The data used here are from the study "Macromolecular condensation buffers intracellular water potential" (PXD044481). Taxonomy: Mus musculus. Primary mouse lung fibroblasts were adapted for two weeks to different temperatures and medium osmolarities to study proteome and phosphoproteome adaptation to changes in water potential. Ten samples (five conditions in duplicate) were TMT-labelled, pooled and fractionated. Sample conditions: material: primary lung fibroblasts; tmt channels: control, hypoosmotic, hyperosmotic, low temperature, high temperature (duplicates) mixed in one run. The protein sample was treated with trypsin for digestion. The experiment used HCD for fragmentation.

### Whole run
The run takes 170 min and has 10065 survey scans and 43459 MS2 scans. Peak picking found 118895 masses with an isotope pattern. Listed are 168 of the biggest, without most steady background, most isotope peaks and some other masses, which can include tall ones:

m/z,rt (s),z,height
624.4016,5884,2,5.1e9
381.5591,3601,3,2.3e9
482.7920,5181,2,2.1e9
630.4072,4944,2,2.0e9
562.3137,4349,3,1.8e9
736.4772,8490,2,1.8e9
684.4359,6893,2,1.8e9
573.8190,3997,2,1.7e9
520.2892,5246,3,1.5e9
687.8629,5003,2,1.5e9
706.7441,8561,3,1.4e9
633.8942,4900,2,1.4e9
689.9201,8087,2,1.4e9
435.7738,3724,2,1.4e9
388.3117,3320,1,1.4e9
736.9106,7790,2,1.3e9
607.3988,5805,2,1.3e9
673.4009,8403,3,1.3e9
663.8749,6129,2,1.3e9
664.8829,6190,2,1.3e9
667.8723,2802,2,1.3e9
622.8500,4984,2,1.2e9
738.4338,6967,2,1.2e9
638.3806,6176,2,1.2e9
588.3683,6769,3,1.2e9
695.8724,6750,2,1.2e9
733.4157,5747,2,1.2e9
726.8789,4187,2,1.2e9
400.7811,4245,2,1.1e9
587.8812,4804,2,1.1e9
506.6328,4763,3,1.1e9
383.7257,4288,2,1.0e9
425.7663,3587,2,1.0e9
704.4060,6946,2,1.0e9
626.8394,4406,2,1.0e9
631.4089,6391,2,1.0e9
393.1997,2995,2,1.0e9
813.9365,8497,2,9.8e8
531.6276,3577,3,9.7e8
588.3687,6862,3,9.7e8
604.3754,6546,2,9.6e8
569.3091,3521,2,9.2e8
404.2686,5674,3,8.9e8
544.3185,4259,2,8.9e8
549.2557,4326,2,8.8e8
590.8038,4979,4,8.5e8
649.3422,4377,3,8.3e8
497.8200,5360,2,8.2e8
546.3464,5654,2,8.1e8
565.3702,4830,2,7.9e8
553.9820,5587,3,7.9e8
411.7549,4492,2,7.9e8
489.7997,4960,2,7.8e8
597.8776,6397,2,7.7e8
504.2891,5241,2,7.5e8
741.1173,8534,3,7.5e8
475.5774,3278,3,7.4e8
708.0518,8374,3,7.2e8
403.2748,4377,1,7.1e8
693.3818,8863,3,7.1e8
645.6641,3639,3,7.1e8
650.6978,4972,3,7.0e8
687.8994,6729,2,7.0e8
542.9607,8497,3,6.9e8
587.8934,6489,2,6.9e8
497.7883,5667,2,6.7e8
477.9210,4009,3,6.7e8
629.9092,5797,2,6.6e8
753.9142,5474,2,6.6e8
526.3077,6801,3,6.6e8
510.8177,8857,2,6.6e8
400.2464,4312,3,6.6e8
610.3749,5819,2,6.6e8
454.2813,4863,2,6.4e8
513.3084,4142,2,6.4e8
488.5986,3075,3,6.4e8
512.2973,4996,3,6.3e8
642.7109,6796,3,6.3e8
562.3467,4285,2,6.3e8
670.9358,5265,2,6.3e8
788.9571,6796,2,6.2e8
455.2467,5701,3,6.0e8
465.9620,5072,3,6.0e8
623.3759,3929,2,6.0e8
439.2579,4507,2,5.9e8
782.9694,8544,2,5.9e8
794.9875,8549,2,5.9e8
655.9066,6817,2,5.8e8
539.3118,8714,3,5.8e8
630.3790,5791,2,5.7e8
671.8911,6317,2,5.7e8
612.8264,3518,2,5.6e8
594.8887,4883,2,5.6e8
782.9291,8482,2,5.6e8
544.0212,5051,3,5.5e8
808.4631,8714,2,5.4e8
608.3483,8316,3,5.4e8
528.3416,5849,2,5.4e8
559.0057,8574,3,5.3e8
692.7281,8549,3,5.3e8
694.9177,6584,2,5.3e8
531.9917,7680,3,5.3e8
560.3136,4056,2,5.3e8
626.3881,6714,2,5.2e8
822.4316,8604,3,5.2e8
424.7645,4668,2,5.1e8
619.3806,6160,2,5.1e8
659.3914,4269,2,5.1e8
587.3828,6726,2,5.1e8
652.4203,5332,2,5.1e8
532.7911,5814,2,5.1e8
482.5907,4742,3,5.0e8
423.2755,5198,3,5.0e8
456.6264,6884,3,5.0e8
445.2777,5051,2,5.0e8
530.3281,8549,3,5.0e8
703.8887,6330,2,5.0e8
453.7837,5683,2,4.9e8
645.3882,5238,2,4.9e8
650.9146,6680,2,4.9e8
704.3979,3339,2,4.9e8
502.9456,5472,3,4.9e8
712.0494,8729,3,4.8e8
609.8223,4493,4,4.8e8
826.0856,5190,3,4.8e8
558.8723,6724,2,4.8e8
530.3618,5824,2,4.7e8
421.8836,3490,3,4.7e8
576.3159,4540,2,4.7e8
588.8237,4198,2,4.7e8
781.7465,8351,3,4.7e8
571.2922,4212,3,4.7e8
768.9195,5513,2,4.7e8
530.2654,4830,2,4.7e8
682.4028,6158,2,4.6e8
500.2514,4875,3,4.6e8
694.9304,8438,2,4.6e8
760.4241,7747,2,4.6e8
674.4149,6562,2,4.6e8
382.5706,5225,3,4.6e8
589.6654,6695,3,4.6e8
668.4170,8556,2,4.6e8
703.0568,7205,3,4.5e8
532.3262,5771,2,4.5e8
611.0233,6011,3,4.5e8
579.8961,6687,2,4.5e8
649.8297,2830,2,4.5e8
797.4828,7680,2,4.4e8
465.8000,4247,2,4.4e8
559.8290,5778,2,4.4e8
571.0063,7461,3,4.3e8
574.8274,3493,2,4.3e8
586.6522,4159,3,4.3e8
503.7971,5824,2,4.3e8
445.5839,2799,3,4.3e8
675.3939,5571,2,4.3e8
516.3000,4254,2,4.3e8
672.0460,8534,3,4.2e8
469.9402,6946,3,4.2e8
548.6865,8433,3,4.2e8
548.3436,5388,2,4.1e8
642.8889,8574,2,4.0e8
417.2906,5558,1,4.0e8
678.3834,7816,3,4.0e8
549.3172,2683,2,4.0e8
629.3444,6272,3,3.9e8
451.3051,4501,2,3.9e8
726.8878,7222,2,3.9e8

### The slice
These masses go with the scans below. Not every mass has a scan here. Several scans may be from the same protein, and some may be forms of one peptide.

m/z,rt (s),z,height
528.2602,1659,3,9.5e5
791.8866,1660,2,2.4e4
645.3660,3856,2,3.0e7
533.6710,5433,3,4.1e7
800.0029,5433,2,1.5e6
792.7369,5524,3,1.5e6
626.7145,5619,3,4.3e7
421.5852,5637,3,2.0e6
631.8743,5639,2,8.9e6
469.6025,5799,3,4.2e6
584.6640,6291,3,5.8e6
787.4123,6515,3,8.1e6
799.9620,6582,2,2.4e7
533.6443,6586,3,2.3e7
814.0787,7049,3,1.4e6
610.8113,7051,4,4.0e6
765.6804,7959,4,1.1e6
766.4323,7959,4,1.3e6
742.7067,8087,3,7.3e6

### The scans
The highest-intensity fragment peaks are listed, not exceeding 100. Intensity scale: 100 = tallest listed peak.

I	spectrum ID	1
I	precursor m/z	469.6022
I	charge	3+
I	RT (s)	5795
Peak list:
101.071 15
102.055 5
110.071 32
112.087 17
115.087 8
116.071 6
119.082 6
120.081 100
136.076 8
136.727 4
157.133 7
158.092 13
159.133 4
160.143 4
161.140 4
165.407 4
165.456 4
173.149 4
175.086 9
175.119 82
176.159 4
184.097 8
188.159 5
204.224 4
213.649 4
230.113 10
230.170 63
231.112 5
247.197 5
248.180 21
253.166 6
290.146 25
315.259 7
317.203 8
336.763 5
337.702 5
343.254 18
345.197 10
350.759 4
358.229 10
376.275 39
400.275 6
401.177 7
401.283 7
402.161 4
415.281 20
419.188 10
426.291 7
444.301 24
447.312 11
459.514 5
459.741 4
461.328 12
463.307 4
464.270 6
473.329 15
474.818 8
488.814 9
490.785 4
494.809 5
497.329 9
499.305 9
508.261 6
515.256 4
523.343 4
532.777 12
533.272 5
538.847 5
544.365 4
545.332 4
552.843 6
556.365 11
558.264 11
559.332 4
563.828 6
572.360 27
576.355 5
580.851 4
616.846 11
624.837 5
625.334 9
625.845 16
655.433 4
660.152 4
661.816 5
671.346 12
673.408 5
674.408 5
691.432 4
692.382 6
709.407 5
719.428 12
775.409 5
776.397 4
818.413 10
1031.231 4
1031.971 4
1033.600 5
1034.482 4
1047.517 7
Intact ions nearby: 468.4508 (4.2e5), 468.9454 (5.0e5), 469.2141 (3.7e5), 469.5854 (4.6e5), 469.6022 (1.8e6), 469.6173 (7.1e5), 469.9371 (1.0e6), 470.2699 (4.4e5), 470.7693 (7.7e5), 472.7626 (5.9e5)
Suggested sequence: [TMT6plex]-LTQFLREDR, 0.99
Peaks accounted for: 120.081 [F immonium], 175.119 [y1], 230.170 [tag ion], 572.360 [b3], 290.146 [y2], 444.301 [b2], 343.254 [b1], 112.087 [R-NH3 immonium], 101.071 [Q immonium], 158.092 [y1-NH3], 532.777 [y8 2+], 671.346 [y5-NH3], 719.428 [b4], 558.264 [y4-NH3], 616.846 [b8 2+], 419.188 [y3], 818.413 [y6-NH3], 401.177 [y3-H2O], 315.259 [a1], 426.291 [b2-H2O], 1047.517 [y8-NH3], 102.055 [E immonium], 494.809 [b6 2+], 544.365 [a3], 691.432 [a4], 559.332 [b7 2+], 402.161 [y3-NH3]

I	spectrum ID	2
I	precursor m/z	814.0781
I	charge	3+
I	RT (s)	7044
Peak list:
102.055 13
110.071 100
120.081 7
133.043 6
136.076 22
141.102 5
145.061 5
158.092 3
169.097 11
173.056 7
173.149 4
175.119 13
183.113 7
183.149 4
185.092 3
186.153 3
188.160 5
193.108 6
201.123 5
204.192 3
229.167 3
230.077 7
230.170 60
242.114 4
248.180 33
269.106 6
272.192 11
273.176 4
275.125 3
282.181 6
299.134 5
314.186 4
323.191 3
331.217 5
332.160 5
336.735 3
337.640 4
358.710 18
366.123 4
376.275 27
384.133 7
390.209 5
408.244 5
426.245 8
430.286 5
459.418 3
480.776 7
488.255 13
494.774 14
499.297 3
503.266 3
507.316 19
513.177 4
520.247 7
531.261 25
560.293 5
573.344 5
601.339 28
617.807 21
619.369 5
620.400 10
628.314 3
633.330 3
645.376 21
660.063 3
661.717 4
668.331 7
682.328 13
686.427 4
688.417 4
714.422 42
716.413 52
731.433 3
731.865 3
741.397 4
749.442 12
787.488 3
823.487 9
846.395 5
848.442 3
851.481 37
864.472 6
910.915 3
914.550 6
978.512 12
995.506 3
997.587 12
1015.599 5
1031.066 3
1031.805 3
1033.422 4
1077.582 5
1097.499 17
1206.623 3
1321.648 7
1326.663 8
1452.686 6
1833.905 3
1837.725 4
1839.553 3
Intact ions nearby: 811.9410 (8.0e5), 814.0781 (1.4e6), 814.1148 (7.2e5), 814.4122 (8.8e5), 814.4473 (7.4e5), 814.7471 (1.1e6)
Suggested sequence: [TMT6plex]-EELIHHMDEVNDELMK[TMT6plex], 0.99
Peaks accounted for: 110.071 [H immonium], 230.170 [tag ion], 714.422 [b4], 851.481 [b5], 601.339 [b3], 376.275 [y1], 617.807 [b8 2+], 507.316 [y2], 494.774 [b6 2+], 488.255 [b2], 102.055 [E immonium], 682.328 [b9 2+], 978.512 [y6], 749.442 [y4], 620.400 [y3], 823.487 [a5], 426.245 [b5 2+], 230.077 [internal-ND], 1321.648 [y9], 384.133 [internal-HMD], 269.106 [internal-HM], 864.472 [y5], 1452.686 [y10], 573.344 [a3], 560.293 [b7 2+], 1077.582 [y7], 846.395 [b12 2+], 331.217 [a1], 513.177 [internal-HMDE], 686.427 [a4], 275.125 [internal-HH], 731.433 [y4-H2O], 910.915 [b13 2+], 1206.623 [y8], 731.865 [b10 2+]

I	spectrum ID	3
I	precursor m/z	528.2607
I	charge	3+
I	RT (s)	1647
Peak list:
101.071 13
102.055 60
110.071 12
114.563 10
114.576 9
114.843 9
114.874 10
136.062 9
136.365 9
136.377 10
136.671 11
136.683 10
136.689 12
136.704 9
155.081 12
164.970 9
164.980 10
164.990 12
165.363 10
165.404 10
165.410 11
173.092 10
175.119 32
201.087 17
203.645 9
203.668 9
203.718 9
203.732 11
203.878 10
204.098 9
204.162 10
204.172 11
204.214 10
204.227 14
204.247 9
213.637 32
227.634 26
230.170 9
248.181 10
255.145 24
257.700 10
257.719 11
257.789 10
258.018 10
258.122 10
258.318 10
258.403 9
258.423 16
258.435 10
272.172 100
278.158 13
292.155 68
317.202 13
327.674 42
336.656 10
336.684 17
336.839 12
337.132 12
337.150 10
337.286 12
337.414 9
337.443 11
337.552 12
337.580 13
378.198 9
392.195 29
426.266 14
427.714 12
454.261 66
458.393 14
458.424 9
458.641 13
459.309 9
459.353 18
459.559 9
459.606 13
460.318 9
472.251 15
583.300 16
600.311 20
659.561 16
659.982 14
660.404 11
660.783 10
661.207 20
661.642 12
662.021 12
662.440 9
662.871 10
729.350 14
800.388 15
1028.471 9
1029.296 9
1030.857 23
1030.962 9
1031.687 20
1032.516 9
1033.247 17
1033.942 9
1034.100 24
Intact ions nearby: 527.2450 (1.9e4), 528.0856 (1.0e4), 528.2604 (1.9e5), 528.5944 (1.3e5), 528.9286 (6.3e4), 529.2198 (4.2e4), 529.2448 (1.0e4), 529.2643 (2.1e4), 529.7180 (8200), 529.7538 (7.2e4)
Suggested sequence: [TMT6plex]-SHEAEAEQAEPR, 0.99
Peaks accounted for: 272.172 [y2], 292.155 [b3 2+], 454.261 [b2], 102.055 [E immonium], 327.674 [b4 2+], 175.119 [y1], 392.195 [b5 2+], 227.634 [b2 2+], 255.145 [y2-NH3], 600.311 [y5], 583.300 [b3], 472.251 [y4], 800.388 [y7], 729.350 [y6], 426.266 [a2], 317.202 [b1], 101.071 [Q immonium], 427.714 [b6 2+], 110.071 [H immonium], 230.170 [tag ion]

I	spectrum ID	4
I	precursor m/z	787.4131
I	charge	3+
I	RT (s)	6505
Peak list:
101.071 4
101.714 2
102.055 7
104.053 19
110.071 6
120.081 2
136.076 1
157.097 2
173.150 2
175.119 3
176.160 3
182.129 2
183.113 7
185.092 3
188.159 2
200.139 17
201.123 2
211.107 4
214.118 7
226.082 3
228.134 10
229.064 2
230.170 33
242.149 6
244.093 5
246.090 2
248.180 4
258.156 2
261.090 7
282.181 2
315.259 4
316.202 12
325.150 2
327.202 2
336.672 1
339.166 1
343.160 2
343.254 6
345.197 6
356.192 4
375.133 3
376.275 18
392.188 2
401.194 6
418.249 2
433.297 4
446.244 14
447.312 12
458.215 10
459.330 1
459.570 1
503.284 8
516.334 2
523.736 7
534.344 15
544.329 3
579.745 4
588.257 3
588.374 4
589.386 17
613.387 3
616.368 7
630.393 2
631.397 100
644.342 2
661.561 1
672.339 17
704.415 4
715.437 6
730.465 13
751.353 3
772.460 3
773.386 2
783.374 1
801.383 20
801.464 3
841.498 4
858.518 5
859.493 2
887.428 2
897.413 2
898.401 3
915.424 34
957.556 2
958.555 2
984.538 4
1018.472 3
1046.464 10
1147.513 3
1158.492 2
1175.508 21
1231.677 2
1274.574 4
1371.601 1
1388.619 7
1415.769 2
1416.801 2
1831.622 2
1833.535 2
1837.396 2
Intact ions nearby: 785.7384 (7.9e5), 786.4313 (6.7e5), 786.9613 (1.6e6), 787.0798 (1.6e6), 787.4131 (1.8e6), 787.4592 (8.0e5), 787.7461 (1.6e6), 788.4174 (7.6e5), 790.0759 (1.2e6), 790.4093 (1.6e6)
Suggested sequence: [TMT6plex]-DTPEENMEVNIQVPSAK[TMT6plex] at M+1, 0.99
Peaks accounted for: 631.397 [y4], 915.424 [b6], 230.170 [tag ion], 1175.508 [b8], 801.383 [b5], 104.053 [M immonium], 376.275 [y1], 200.139 [internal-NI-CO], 672.339 [b4], 534.344 [y3], 446.244 [b2], 730.465 [y5], 316.202 [y4 2+], 447.312 [y2], 228.134 [internal-NI], 1046.464 [b7], 214.118 [internal-VN], 261.090 [internal-ME], 1388.619 [b10], 102.055 [E immonium], 345.197 [b1], 242.149 [internal-IQ], 858.518 [y6], 244.093 [internal-EN], 1274.574 [b9], 101.071 [Q immonium], 841.498 [y6-NH3], 356.192 [internal-NIQ], 1147.513 [a8], 226.082 [internal-EN-H2O], 613.387 [y4-H2O], 898.401 [b6-NH3], 375.133 [internal-ENM], 185.092 [internal-PS], 1018.472 [a7], 773.386 [a5], 644.342 [a4], 157.097 [internal-PS-CO], 897.413 [b6-H2O], 887.428 [a6], 325.150 [internal-EVN-H2O], 327.202 [internal-VNI], 246.090 [internal-NM], 516.334 [y3-H2O], 418.249 [a2], 343.160 [internal-EVN], 783.374 [b5-H2O], 1371.601 [b10-NH3]

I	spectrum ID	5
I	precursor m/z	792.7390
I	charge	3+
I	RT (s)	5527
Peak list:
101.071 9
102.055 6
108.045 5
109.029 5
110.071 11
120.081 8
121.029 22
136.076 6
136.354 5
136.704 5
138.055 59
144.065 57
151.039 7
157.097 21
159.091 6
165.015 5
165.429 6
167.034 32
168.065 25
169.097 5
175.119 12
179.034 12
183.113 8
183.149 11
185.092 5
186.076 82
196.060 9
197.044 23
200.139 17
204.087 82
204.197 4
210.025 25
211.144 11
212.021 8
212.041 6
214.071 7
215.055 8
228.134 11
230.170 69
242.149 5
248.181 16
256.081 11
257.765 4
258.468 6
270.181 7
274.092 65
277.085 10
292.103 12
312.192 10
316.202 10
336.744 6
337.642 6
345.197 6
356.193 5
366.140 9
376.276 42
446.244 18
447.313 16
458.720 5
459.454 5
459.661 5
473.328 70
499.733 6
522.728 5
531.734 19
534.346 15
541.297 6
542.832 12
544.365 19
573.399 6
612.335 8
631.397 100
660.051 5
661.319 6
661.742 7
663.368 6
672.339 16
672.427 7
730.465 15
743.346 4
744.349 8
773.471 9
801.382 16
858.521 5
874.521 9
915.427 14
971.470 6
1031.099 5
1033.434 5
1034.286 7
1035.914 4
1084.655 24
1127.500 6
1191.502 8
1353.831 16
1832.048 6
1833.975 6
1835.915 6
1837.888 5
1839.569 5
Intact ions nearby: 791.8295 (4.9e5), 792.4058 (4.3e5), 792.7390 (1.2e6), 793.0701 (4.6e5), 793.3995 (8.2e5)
Suggested sequence: [TMT6plex]-DTPEENM[Oxidation]EVN[Deamidated]IQVPSAK[TMT6plex], 0.75; [TMT6plex]-DTPEENM[Oxidation]EVNIQVPSAK[TMT6plex] at M+1, 0.10
Either deamidation, or the instrument picked a heavier isotope.
Peaks accounted for (first sequence): 631.397 [y4], 230.170 [tag ion], 376.276 [y1], 446.244 [b2], 447.313 [y2], 672.339 [b4], 801.382 [b5], 534.346 [y3], 730.465 [y5], 915.427 [b6], 316.202 [y4 2+], 101.071 [Q immonium], 1191.502 [b8], 1127.500 [b8-CH4SO], 345.197 [b1], 102.055 [E immonium], 858.521 [y6]

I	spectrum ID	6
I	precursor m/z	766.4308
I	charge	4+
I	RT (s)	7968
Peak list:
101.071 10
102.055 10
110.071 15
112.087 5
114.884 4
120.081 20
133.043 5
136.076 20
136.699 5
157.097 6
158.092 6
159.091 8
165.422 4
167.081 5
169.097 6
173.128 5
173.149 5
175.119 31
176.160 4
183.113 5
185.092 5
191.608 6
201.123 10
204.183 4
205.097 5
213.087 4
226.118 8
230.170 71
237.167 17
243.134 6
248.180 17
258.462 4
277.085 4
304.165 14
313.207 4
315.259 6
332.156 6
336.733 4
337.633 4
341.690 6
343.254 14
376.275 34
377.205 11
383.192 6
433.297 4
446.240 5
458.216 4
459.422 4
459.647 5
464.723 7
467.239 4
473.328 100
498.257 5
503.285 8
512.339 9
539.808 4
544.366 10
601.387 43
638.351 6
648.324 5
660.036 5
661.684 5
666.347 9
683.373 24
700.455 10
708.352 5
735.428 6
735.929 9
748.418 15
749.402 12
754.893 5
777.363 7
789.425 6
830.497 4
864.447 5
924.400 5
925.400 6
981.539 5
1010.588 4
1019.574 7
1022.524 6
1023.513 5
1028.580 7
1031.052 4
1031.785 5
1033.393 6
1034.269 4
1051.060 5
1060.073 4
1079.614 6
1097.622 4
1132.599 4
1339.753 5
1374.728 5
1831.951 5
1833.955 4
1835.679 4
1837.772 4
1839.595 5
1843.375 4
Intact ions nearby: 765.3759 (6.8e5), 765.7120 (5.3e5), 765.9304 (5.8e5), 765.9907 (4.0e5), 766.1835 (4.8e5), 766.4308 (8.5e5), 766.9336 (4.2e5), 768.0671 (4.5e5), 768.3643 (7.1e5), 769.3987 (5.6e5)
Suggested sequence: [TMT6plex]-M[Oxidation]PSFGVSAPGK[TMT6plex]PSLEASLEVGAPK[TMT6plex] at M+3, 0.90
Peaks accounted for: 473.328 [y2], 230.170 [tag ion], 601.387 [y4], 376.275 [y1], 120.081 [F immonium], 237.167 [y2 2+], 304.165 [internal-FGV], 377.205 [b1], 700.455 [y5], 544.366 [y3], 102.055 [E immonium], 512.339 [internal-PGK[TMT6plex]], 226.118 [internal-APG], 1022.524 [b8], 708.352 [b4], 1051.060 [b17-NH3 2+], 498.257 [internal-PSLEA], 864.447 [b6], 1010.588 [y16-H2O 2+]

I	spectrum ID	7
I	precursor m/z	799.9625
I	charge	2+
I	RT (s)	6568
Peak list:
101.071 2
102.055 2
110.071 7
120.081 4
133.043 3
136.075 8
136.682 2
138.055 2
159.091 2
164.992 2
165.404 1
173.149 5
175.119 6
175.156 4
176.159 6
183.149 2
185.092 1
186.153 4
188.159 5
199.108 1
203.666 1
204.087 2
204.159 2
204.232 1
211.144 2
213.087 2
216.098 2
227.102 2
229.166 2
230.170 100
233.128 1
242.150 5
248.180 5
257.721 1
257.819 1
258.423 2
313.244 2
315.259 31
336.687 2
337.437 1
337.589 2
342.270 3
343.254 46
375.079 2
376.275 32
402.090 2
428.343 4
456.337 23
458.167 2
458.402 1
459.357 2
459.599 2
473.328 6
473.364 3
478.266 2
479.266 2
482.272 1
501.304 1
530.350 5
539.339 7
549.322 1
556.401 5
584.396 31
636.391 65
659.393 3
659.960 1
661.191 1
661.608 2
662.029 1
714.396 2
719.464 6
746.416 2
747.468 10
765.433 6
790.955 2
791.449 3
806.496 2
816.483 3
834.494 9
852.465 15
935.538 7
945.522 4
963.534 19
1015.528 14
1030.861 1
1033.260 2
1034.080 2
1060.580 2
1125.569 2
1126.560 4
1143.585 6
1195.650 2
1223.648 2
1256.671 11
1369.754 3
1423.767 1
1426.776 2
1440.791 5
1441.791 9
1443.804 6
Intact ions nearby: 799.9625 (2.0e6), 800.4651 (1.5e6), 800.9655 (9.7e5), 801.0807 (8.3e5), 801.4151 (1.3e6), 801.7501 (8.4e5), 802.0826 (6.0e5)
Suggested sequence: [TMT6plex]-ILQYSEPYK[TMT6plex], 0.99
Peaks accounted for: 230.170 [tag ion], 636.391 [y3], 343.254 [b1], 376.275 [y1], 315.259 [a1], 584.396 [b3], 456.337 [b2], 963.534 [b6], 852.465 [y5], 1015.528 [y6], 1256.671 [y8], 834.494 [b5], 136.075 [Y immonium], 935.538 [a6], 539.339 [y2], 1143.585 [y7], 765.433 [y4], 556.401 [a3], 242.150 [internal-LQ], 945.522 [b6-H2O], 428.343 [a2], 1126.560 [y7-NH3], 816.483 [b5-H2O], 791.449 [precursor-NH3 2+], 806.496 [a5], 1223.648 [b8], 790.955 [precursor-H2O 2+], 1125.569 [y7-H2O], 102.055 [E immonium], 101.071 [Q immonium], 227.102 [internal-EP], 1060.580 [b7], 1195.650 [a8], 199.108 [internal-EP-CO]

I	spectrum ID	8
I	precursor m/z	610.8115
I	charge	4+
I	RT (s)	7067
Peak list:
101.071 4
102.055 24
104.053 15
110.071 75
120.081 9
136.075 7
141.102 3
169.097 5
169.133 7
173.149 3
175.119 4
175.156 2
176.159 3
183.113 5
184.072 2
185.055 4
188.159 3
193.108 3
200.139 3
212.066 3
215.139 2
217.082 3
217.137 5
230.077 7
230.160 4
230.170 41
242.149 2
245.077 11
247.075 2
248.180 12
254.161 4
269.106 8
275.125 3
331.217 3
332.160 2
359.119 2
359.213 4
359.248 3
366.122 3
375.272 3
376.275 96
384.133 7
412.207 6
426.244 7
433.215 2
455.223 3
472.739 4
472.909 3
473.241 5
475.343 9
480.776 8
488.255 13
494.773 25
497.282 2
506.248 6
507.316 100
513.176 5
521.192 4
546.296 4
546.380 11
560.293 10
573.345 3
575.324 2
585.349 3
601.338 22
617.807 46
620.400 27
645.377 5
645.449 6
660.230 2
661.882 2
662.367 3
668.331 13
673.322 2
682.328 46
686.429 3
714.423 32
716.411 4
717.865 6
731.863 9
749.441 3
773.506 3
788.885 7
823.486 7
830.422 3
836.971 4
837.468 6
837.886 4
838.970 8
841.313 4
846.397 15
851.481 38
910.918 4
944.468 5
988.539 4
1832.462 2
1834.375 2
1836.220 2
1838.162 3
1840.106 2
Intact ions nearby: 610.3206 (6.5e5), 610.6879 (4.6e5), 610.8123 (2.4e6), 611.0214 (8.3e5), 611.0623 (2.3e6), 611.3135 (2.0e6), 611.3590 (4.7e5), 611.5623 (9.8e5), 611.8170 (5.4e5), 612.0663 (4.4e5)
Same neutral mass as scan 2, in a different charge state and at about the same time. Shared peaks include scan 2's b9 2+, b10 2+, b12 2+, b13 2+, y1, y2, y3 and y4.
Suggested sequence: [TMT6plex]-EELIHHMDEVNDELMK[TMT6plex], 0.99
Peaks accounted for: 507.316 [y2], 376.275 [y1], 110.071 [H immonium], 617.807 [b8 2+], 682.328 [b9 2+], 230.170 [tag ion], 851.481 [b5], 714.423 [b4], 620.400 [y3], 494.773 [b6 2+], 102.055 [E immonium], 601.338 [b3], 104.053 [M immonium], 846.397 [b12 2+], 488.255 [b2], 245.077 [internal-DE], 560.293 [b7 2+], 731.863 [b10 2+], 269.106 [internal-HM], 384.133 [internal-HMD], 823.486 [a5], 788.885 [b11 2+], 230.077 [internal-ND], 426.244 [b5 2+], 412.207 [b8 3+], 513.176 [internal-HMDE], 359.213 [b1], 910.918 [b13 2+], 254.161 [y2 2+], 988.539 [b6], 837.886 [b12-NH3 2+], 521.192 [internal-HHMD], 275.125 [internal-HH], 455.223 [b9 3+], 749.441 [y4], 686.429 [a4], 331.217 [a1], 359.248 [y1-NH3], 573.345 [a3], 217.082 [internal-DE-CO], 247.075 [internal-MD], 359.119 [internal-NDE], 673.322 [b9-H2O 2+]

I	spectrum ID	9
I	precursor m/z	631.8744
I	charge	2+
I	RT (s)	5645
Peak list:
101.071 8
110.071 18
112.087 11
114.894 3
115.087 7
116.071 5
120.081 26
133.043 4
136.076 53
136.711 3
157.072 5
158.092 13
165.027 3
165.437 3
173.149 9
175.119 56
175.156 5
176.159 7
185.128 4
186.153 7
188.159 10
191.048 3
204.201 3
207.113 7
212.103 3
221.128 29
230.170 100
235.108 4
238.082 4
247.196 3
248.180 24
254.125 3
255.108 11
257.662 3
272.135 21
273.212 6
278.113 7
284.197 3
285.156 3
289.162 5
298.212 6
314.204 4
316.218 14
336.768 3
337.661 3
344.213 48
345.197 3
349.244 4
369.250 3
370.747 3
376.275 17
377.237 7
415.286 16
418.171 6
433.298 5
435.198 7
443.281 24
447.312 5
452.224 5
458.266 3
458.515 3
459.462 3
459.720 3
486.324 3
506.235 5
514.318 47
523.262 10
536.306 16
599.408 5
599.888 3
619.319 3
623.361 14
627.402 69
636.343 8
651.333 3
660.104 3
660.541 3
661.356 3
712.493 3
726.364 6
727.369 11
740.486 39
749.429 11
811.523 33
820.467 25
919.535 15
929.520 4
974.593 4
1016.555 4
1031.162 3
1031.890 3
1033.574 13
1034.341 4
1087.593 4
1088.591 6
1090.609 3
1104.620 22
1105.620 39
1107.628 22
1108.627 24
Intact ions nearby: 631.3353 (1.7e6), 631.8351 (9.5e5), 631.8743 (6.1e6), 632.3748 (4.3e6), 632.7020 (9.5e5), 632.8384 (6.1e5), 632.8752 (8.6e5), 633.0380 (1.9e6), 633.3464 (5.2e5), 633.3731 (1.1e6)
Suggested sequence: [TMT6plex]-NVALLAYNR, 0.99
Peaks accounted for: 230.170 [tag ion], 627.402 [b4], 175.119 [y1], 136.076 [Y immonium], 344.213 [b1], 514.318 [b3], 740.486 [b5], 811.523 [b6], 820.467 [y7], 443.281 [b2], 272.135 [y2-NH3], 415.286 [a2], 919.535 [y8], 316.218 [a1], 623.361 [precursor-NH3 2+], 158.092 [y1-NH3], 112.087 [R-NH3 immonium], 749.429 [y6], 523.262 [y4], 636.343 [y5], 435.198 [y3-NH3], 278.113 [internal-YN], 207.113 [internal-AY-CO], 298.212 [internal-ALL], 289.162 [y2], 452.224 [y3], 599.408 [a4], 506.235 [y4-NH3], 235.108 [internal-AY], 185.128 [internal-AL], 974.593 [b7], 486.324 [a3], 369.250 [internal-ALLA], 619.319 [y5-NH3], 284.197 [internal-VAL], 712.493 [a5]

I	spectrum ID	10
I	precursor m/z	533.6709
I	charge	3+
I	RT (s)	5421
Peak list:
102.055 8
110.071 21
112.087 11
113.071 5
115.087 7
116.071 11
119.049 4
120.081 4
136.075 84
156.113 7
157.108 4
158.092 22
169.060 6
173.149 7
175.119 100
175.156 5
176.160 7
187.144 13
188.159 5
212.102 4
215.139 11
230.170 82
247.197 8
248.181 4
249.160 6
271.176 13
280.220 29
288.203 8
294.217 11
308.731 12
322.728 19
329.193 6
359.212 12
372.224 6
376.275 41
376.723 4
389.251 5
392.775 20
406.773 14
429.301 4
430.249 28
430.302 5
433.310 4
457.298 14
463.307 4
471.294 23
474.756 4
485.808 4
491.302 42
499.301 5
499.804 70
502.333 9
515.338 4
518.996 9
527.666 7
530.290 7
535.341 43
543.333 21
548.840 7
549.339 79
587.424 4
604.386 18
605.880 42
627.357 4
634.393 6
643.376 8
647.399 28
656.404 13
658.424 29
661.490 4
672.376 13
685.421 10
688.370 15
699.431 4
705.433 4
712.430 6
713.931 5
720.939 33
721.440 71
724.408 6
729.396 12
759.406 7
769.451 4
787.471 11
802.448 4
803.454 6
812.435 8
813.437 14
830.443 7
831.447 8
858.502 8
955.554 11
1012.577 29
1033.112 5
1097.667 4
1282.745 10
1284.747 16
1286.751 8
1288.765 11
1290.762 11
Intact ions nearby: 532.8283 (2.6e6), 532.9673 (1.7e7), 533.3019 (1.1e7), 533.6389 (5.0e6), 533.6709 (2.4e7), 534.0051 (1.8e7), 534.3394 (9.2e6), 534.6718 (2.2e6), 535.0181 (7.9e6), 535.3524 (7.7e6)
Suggested sequence: [TMT6plex]-K[TMT6plex]GPAEGVLTLR, 0.99
Peaks accounted for: 175.119 [y1], 230.170 [tag ion], 549.339 [b7 2+], 499.804 [b6 2+], 605.880 [b8 2+], 658.424 [y6], 1012.577 [y10], 647.399 [b9-H2O 2+], 471.294 [b5 2+], 158.092 [y1-NH3], 322.728 [b2 2+], 406.773 [b4 2+], 656.404 [b9 2+], 271.176 [y2-NH3], 955.554 [y9], 294.217 [b1 2+], 787.471 [y7], 112.087 [R-NH3 immonium], 502.333 [y4], 102.055 [E immonium], 858.502 [y8], 288.203 [y2], 527.666 [precursor-H2O 3+], 372.224 [y3-NH3], 389.251 [y3], 587.424 [b1], 157.108 [y1-H2O], 769.451 [y7-H2O], 1097.667 [b7]

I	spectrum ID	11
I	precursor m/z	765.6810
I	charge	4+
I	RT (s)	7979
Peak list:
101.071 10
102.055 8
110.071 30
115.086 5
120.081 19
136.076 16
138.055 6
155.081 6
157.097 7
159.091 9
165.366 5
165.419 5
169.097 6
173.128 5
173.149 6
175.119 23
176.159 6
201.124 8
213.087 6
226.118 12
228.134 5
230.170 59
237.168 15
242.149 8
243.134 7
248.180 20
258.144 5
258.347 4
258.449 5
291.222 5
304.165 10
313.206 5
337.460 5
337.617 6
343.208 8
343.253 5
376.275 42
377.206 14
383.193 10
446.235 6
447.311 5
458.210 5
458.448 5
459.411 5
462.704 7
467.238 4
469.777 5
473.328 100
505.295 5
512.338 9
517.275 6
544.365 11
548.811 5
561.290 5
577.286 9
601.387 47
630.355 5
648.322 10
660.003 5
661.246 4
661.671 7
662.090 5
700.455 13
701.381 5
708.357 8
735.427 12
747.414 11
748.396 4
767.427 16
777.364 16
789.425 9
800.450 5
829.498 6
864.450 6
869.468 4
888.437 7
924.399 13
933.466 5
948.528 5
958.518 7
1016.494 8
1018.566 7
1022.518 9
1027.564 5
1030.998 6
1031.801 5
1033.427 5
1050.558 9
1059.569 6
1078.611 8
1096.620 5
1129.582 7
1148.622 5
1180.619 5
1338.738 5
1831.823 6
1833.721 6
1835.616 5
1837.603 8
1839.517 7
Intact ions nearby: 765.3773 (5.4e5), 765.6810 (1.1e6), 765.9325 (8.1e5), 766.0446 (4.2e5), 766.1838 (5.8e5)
Suggested sequence: [TMT6plex]-M[Oxidation]PSFGVSAPGK[TMT6plex]PSLEASLEVGAPK[TMT6plex], 0.99
Peaks accounted for: 473.328 [y2], 230.170 [tag ion], 601.387 [y4], 376.275 [y1], 120.081 [F immonium], 767.427 [b11 2+], 237.168 [y2 2+], 377.206 [b1], 700.455 [y5], 226.118 [internal-APG], 544.365 [y3], 304.165 [internal-FGV], 512.338 [internal-PGK[TMT6plex]], 1050.558 [b17-H2O 2+], 1022.518 [b8], 708.357 [b4], 102.055 [E immonium], 958.518 [b8-CH4SO], 829.498 [y6], 1059.569 [b17 2+], 864.450 [b6], 701.381 [b5-CH4SO], 800.450 [b6-CH4SO], 258.144 [internal-VSA], 933.466 [b7-H2O], 561.290 [b3], 228.134 [internal-VGA]

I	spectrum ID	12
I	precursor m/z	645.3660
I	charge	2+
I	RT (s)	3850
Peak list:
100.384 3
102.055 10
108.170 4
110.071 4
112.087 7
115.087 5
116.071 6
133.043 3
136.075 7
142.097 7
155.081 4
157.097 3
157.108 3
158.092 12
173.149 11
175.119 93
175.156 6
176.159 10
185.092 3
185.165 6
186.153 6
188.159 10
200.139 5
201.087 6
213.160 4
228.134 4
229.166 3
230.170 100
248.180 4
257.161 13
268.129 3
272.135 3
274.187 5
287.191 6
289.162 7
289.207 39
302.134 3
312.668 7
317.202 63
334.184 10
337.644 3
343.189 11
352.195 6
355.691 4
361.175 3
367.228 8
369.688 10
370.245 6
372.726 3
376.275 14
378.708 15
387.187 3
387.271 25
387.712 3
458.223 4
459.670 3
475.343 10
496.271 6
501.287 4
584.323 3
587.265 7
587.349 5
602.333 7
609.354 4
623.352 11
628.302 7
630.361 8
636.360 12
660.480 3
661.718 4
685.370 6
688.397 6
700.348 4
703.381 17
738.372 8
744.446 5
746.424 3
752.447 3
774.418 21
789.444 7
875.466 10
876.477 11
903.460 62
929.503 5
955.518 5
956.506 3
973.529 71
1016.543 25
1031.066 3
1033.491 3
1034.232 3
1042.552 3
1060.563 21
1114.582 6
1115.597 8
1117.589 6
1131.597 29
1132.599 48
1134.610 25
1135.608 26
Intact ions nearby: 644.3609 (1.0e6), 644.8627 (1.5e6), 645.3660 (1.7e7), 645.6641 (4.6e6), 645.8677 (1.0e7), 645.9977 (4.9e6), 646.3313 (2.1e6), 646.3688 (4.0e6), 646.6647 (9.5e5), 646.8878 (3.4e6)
Suggested sequence: [TMT6plex]-SPSTTAELVR, 0.99
Peaks accounted for: 230.170 [tag ion], 175.119 [y1], 973.529 [y9], 317.202 [b1], 903.460 [b7], 289.207 [a1], 1016.543 [b8], 387.271 [y3], 774.418 [b6], 703.381 [b5], 257.161 [y2-NH3], 636.360 [precursor-H2O 2+], 158.092 [y1-NH3], 876.477 [y8], 102.055 [E immonium], 875.466 [a7], 602.333 [b4], 789.444 [y7], 587.265 [internal-PSTTAE], 112.087 [R-NH3 immonium], 685.370 [b5-H2O], 185.165 [internal-LV-CO], 201.087 [internal-AE], 370.245 [y3-NH3], 688.397 [y6], 955.518 [y9-H2O], 274.187 [y2], 587.349 [y5], 501.287 [b3], 213.160 [internal-LV], 458.223 [internal-PSTTA], 584.323 [b4-H2O], 302.134 [internal-TAE], 157.097 [internal-PS-CO], 157.108 [y1-H2O], 185.092 [internal-PS], 387.187 [internal-PSTT], 746.424 [a6], 956.506 [y9-NH3]

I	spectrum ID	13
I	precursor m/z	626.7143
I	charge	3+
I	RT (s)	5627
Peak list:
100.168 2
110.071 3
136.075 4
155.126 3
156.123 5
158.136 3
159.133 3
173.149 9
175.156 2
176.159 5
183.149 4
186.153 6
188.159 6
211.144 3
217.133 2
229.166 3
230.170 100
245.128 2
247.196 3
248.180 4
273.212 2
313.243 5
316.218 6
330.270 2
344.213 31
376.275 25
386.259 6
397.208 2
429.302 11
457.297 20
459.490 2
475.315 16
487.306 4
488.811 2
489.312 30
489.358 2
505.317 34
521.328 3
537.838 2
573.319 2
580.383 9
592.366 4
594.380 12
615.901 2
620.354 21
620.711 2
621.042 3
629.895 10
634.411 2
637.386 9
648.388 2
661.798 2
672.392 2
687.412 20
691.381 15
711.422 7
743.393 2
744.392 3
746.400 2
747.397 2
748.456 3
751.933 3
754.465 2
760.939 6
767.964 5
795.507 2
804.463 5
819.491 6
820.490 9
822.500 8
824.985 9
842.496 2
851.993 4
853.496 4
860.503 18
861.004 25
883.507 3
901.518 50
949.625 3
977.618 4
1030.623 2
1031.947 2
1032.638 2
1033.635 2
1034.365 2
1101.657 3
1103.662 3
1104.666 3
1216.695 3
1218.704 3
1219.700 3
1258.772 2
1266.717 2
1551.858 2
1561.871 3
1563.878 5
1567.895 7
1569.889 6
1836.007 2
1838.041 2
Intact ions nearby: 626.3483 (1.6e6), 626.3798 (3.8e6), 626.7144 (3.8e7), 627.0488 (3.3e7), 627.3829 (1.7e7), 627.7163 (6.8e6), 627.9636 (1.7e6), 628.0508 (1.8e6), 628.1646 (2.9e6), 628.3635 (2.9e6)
Suggested sequence: unassigned

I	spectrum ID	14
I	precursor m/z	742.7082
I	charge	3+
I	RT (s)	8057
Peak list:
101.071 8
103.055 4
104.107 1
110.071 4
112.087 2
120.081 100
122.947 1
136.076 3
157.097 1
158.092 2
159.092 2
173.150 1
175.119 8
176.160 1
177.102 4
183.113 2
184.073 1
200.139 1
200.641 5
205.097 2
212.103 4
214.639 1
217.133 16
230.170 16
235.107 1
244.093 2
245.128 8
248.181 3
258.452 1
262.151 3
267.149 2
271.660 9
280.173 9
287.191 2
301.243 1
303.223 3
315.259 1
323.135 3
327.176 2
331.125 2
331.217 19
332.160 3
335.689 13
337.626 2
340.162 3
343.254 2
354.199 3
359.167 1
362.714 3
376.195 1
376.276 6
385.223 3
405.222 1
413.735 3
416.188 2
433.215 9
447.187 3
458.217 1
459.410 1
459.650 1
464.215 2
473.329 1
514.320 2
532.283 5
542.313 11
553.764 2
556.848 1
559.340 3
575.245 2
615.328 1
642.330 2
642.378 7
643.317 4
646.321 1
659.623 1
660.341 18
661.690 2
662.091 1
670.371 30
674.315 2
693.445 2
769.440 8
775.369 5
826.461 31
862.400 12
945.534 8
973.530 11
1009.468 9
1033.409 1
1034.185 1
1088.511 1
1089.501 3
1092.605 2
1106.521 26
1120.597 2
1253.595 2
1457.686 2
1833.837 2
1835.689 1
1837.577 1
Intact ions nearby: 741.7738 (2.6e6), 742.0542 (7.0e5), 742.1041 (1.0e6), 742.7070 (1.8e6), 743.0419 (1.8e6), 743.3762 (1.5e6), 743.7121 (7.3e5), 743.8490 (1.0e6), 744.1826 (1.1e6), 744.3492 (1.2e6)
Suggested sequence: [TMT6plex]-TPNQVGFFPFSDQVGNSR, 0.99
Peaks accounted for: 120.081 [F immonium], 826.461 [b6], 670.371 [b4], 1106.521 [y10], 331.217 [b1], 660.341 [y6], 230.170 [tag ion], 217.133 [internal-FP-CO], 862.400 [y8], 542.313 [b3], 973.530 [b7], 433.215 [y4], 1009.468 [y9], 769.440 [b5], 945.534 [a7], 101.071 [Q immonium], 245.128 [internal-FP], 175.119 [y1], 642.378 [a4], 532.283 [y5], 775.369 [y7], 643.317 [y6-NH3], 177.102 [internal-GF-CO], 212.103 [internal-PN], 447.187 [internal-PFSD], 340.162 [internal-PNQ], 303.223 [a1], 262.151 [y2], 332.160 [internal-PFS], 1089.501 [y10-NH3], 575.245 [internal-PFSDQ], 331.125 [internal-SDQ], 1253.595 [y11], 1457.686 [y13], 158.092 [y1-NH3], 553.764 [y10 2+], 1120.597 [b8], 244.093 [internal-DQ], 416.188 [y4-NH3], 205.097 [internal-GF], 1092.605 [a8], 674.315 [internal-PFSDQV], 514.320 [a3], 642.330 [y6-H2O], 112.087 [R-NH3 immonium], 1088.511 [y10-H2O], 235.107 [internal-FS], 359.167 [y3-NH3], 376.195 [y3], 157.097 [internal-VG]

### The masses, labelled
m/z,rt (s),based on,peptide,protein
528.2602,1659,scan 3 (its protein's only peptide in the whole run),[TMT6plex]-SHEAEAEQAEPR,Manbal (rests on one peptide)
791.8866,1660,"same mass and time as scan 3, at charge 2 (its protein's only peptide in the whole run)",[TMT6plex]-SHEAEAEQAEPR,Manbal (rests on one peptide)
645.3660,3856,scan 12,[TMT6plex]-SPSTTAELVR,Ahnak2
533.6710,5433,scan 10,[TMT6plex]-K[TMT6plex]GPAEGVLTLR,Eps8l2
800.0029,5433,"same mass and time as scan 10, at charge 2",[TMT6plex]-K[TMT6plex]GPAEGVLTLR,Eps8l2
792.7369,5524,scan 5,[TMT6plex]-DTPEENM[Oxidation]EVN[Deamidated]IQVPSAK[TMT6plex] (uncertain),Ahnak2
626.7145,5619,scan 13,unknown,-
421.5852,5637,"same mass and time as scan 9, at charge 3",[TMT6plex]-NVALLAYNR,Pcyox1l
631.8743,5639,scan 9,[TMT6plex]-NVALLAYNR,Pcyox1l
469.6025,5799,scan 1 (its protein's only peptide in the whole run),[TMT6plex]-LTQFLREDR,Nub1 (rests on one peptide)
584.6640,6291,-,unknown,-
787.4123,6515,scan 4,[TMT6plex]-DTPEENMEVNIQVPSAK[TMT6plex] at M+1,Ahnak2
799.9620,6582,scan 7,[TMT6plex]-ILQYSEPYK[TMT6plex],Ahnak2
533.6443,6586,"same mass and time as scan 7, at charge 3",[TMT6plex]-ILQYSEPYK[TMT6plex],Ahnak2
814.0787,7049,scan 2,[TMT6plex]-EELIHHMDEVNDELMK[TMT6plex],Eps8l2
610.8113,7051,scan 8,[TMT6plex]-EELIHHMDEVNDELMK[TMT6plex],Eps8l2
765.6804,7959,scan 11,[TMT6plex]-M[Oxidation]PSFGVSAPGK[TMT6plex]PSLEASLEVGAPK[TMT6plex],Ahnak2
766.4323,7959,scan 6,[TMT6plex]-M[Oxidation]PSFGVSAPGK[TMT6plex]PSLEASLEVGAPK[TMT6plex] at M+3,Ahnak2
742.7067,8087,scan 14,[TMT6plex]-TPNQVGFFPFSDQVGNSR,Ahnak2

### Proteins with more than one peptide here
- Scans 2, 8 and 10: 2 peptides of Epidermal growth factor receptor kinase substrate 8-like protein 2 (Eps8l2, Q99K30). These scans cover residues 298-308 and 587-602 of its 729 residues.
- Scans 4, 5, 6, 7, 11, 12 and 14: 5 peptides of AHNAK nucleoprotein 2 (Ahnak2, A0A7N9VR94). These scans cover residues 173-181, 459-475, 501-524, 2537-2554 and 2832-2841 of its 3501 residues.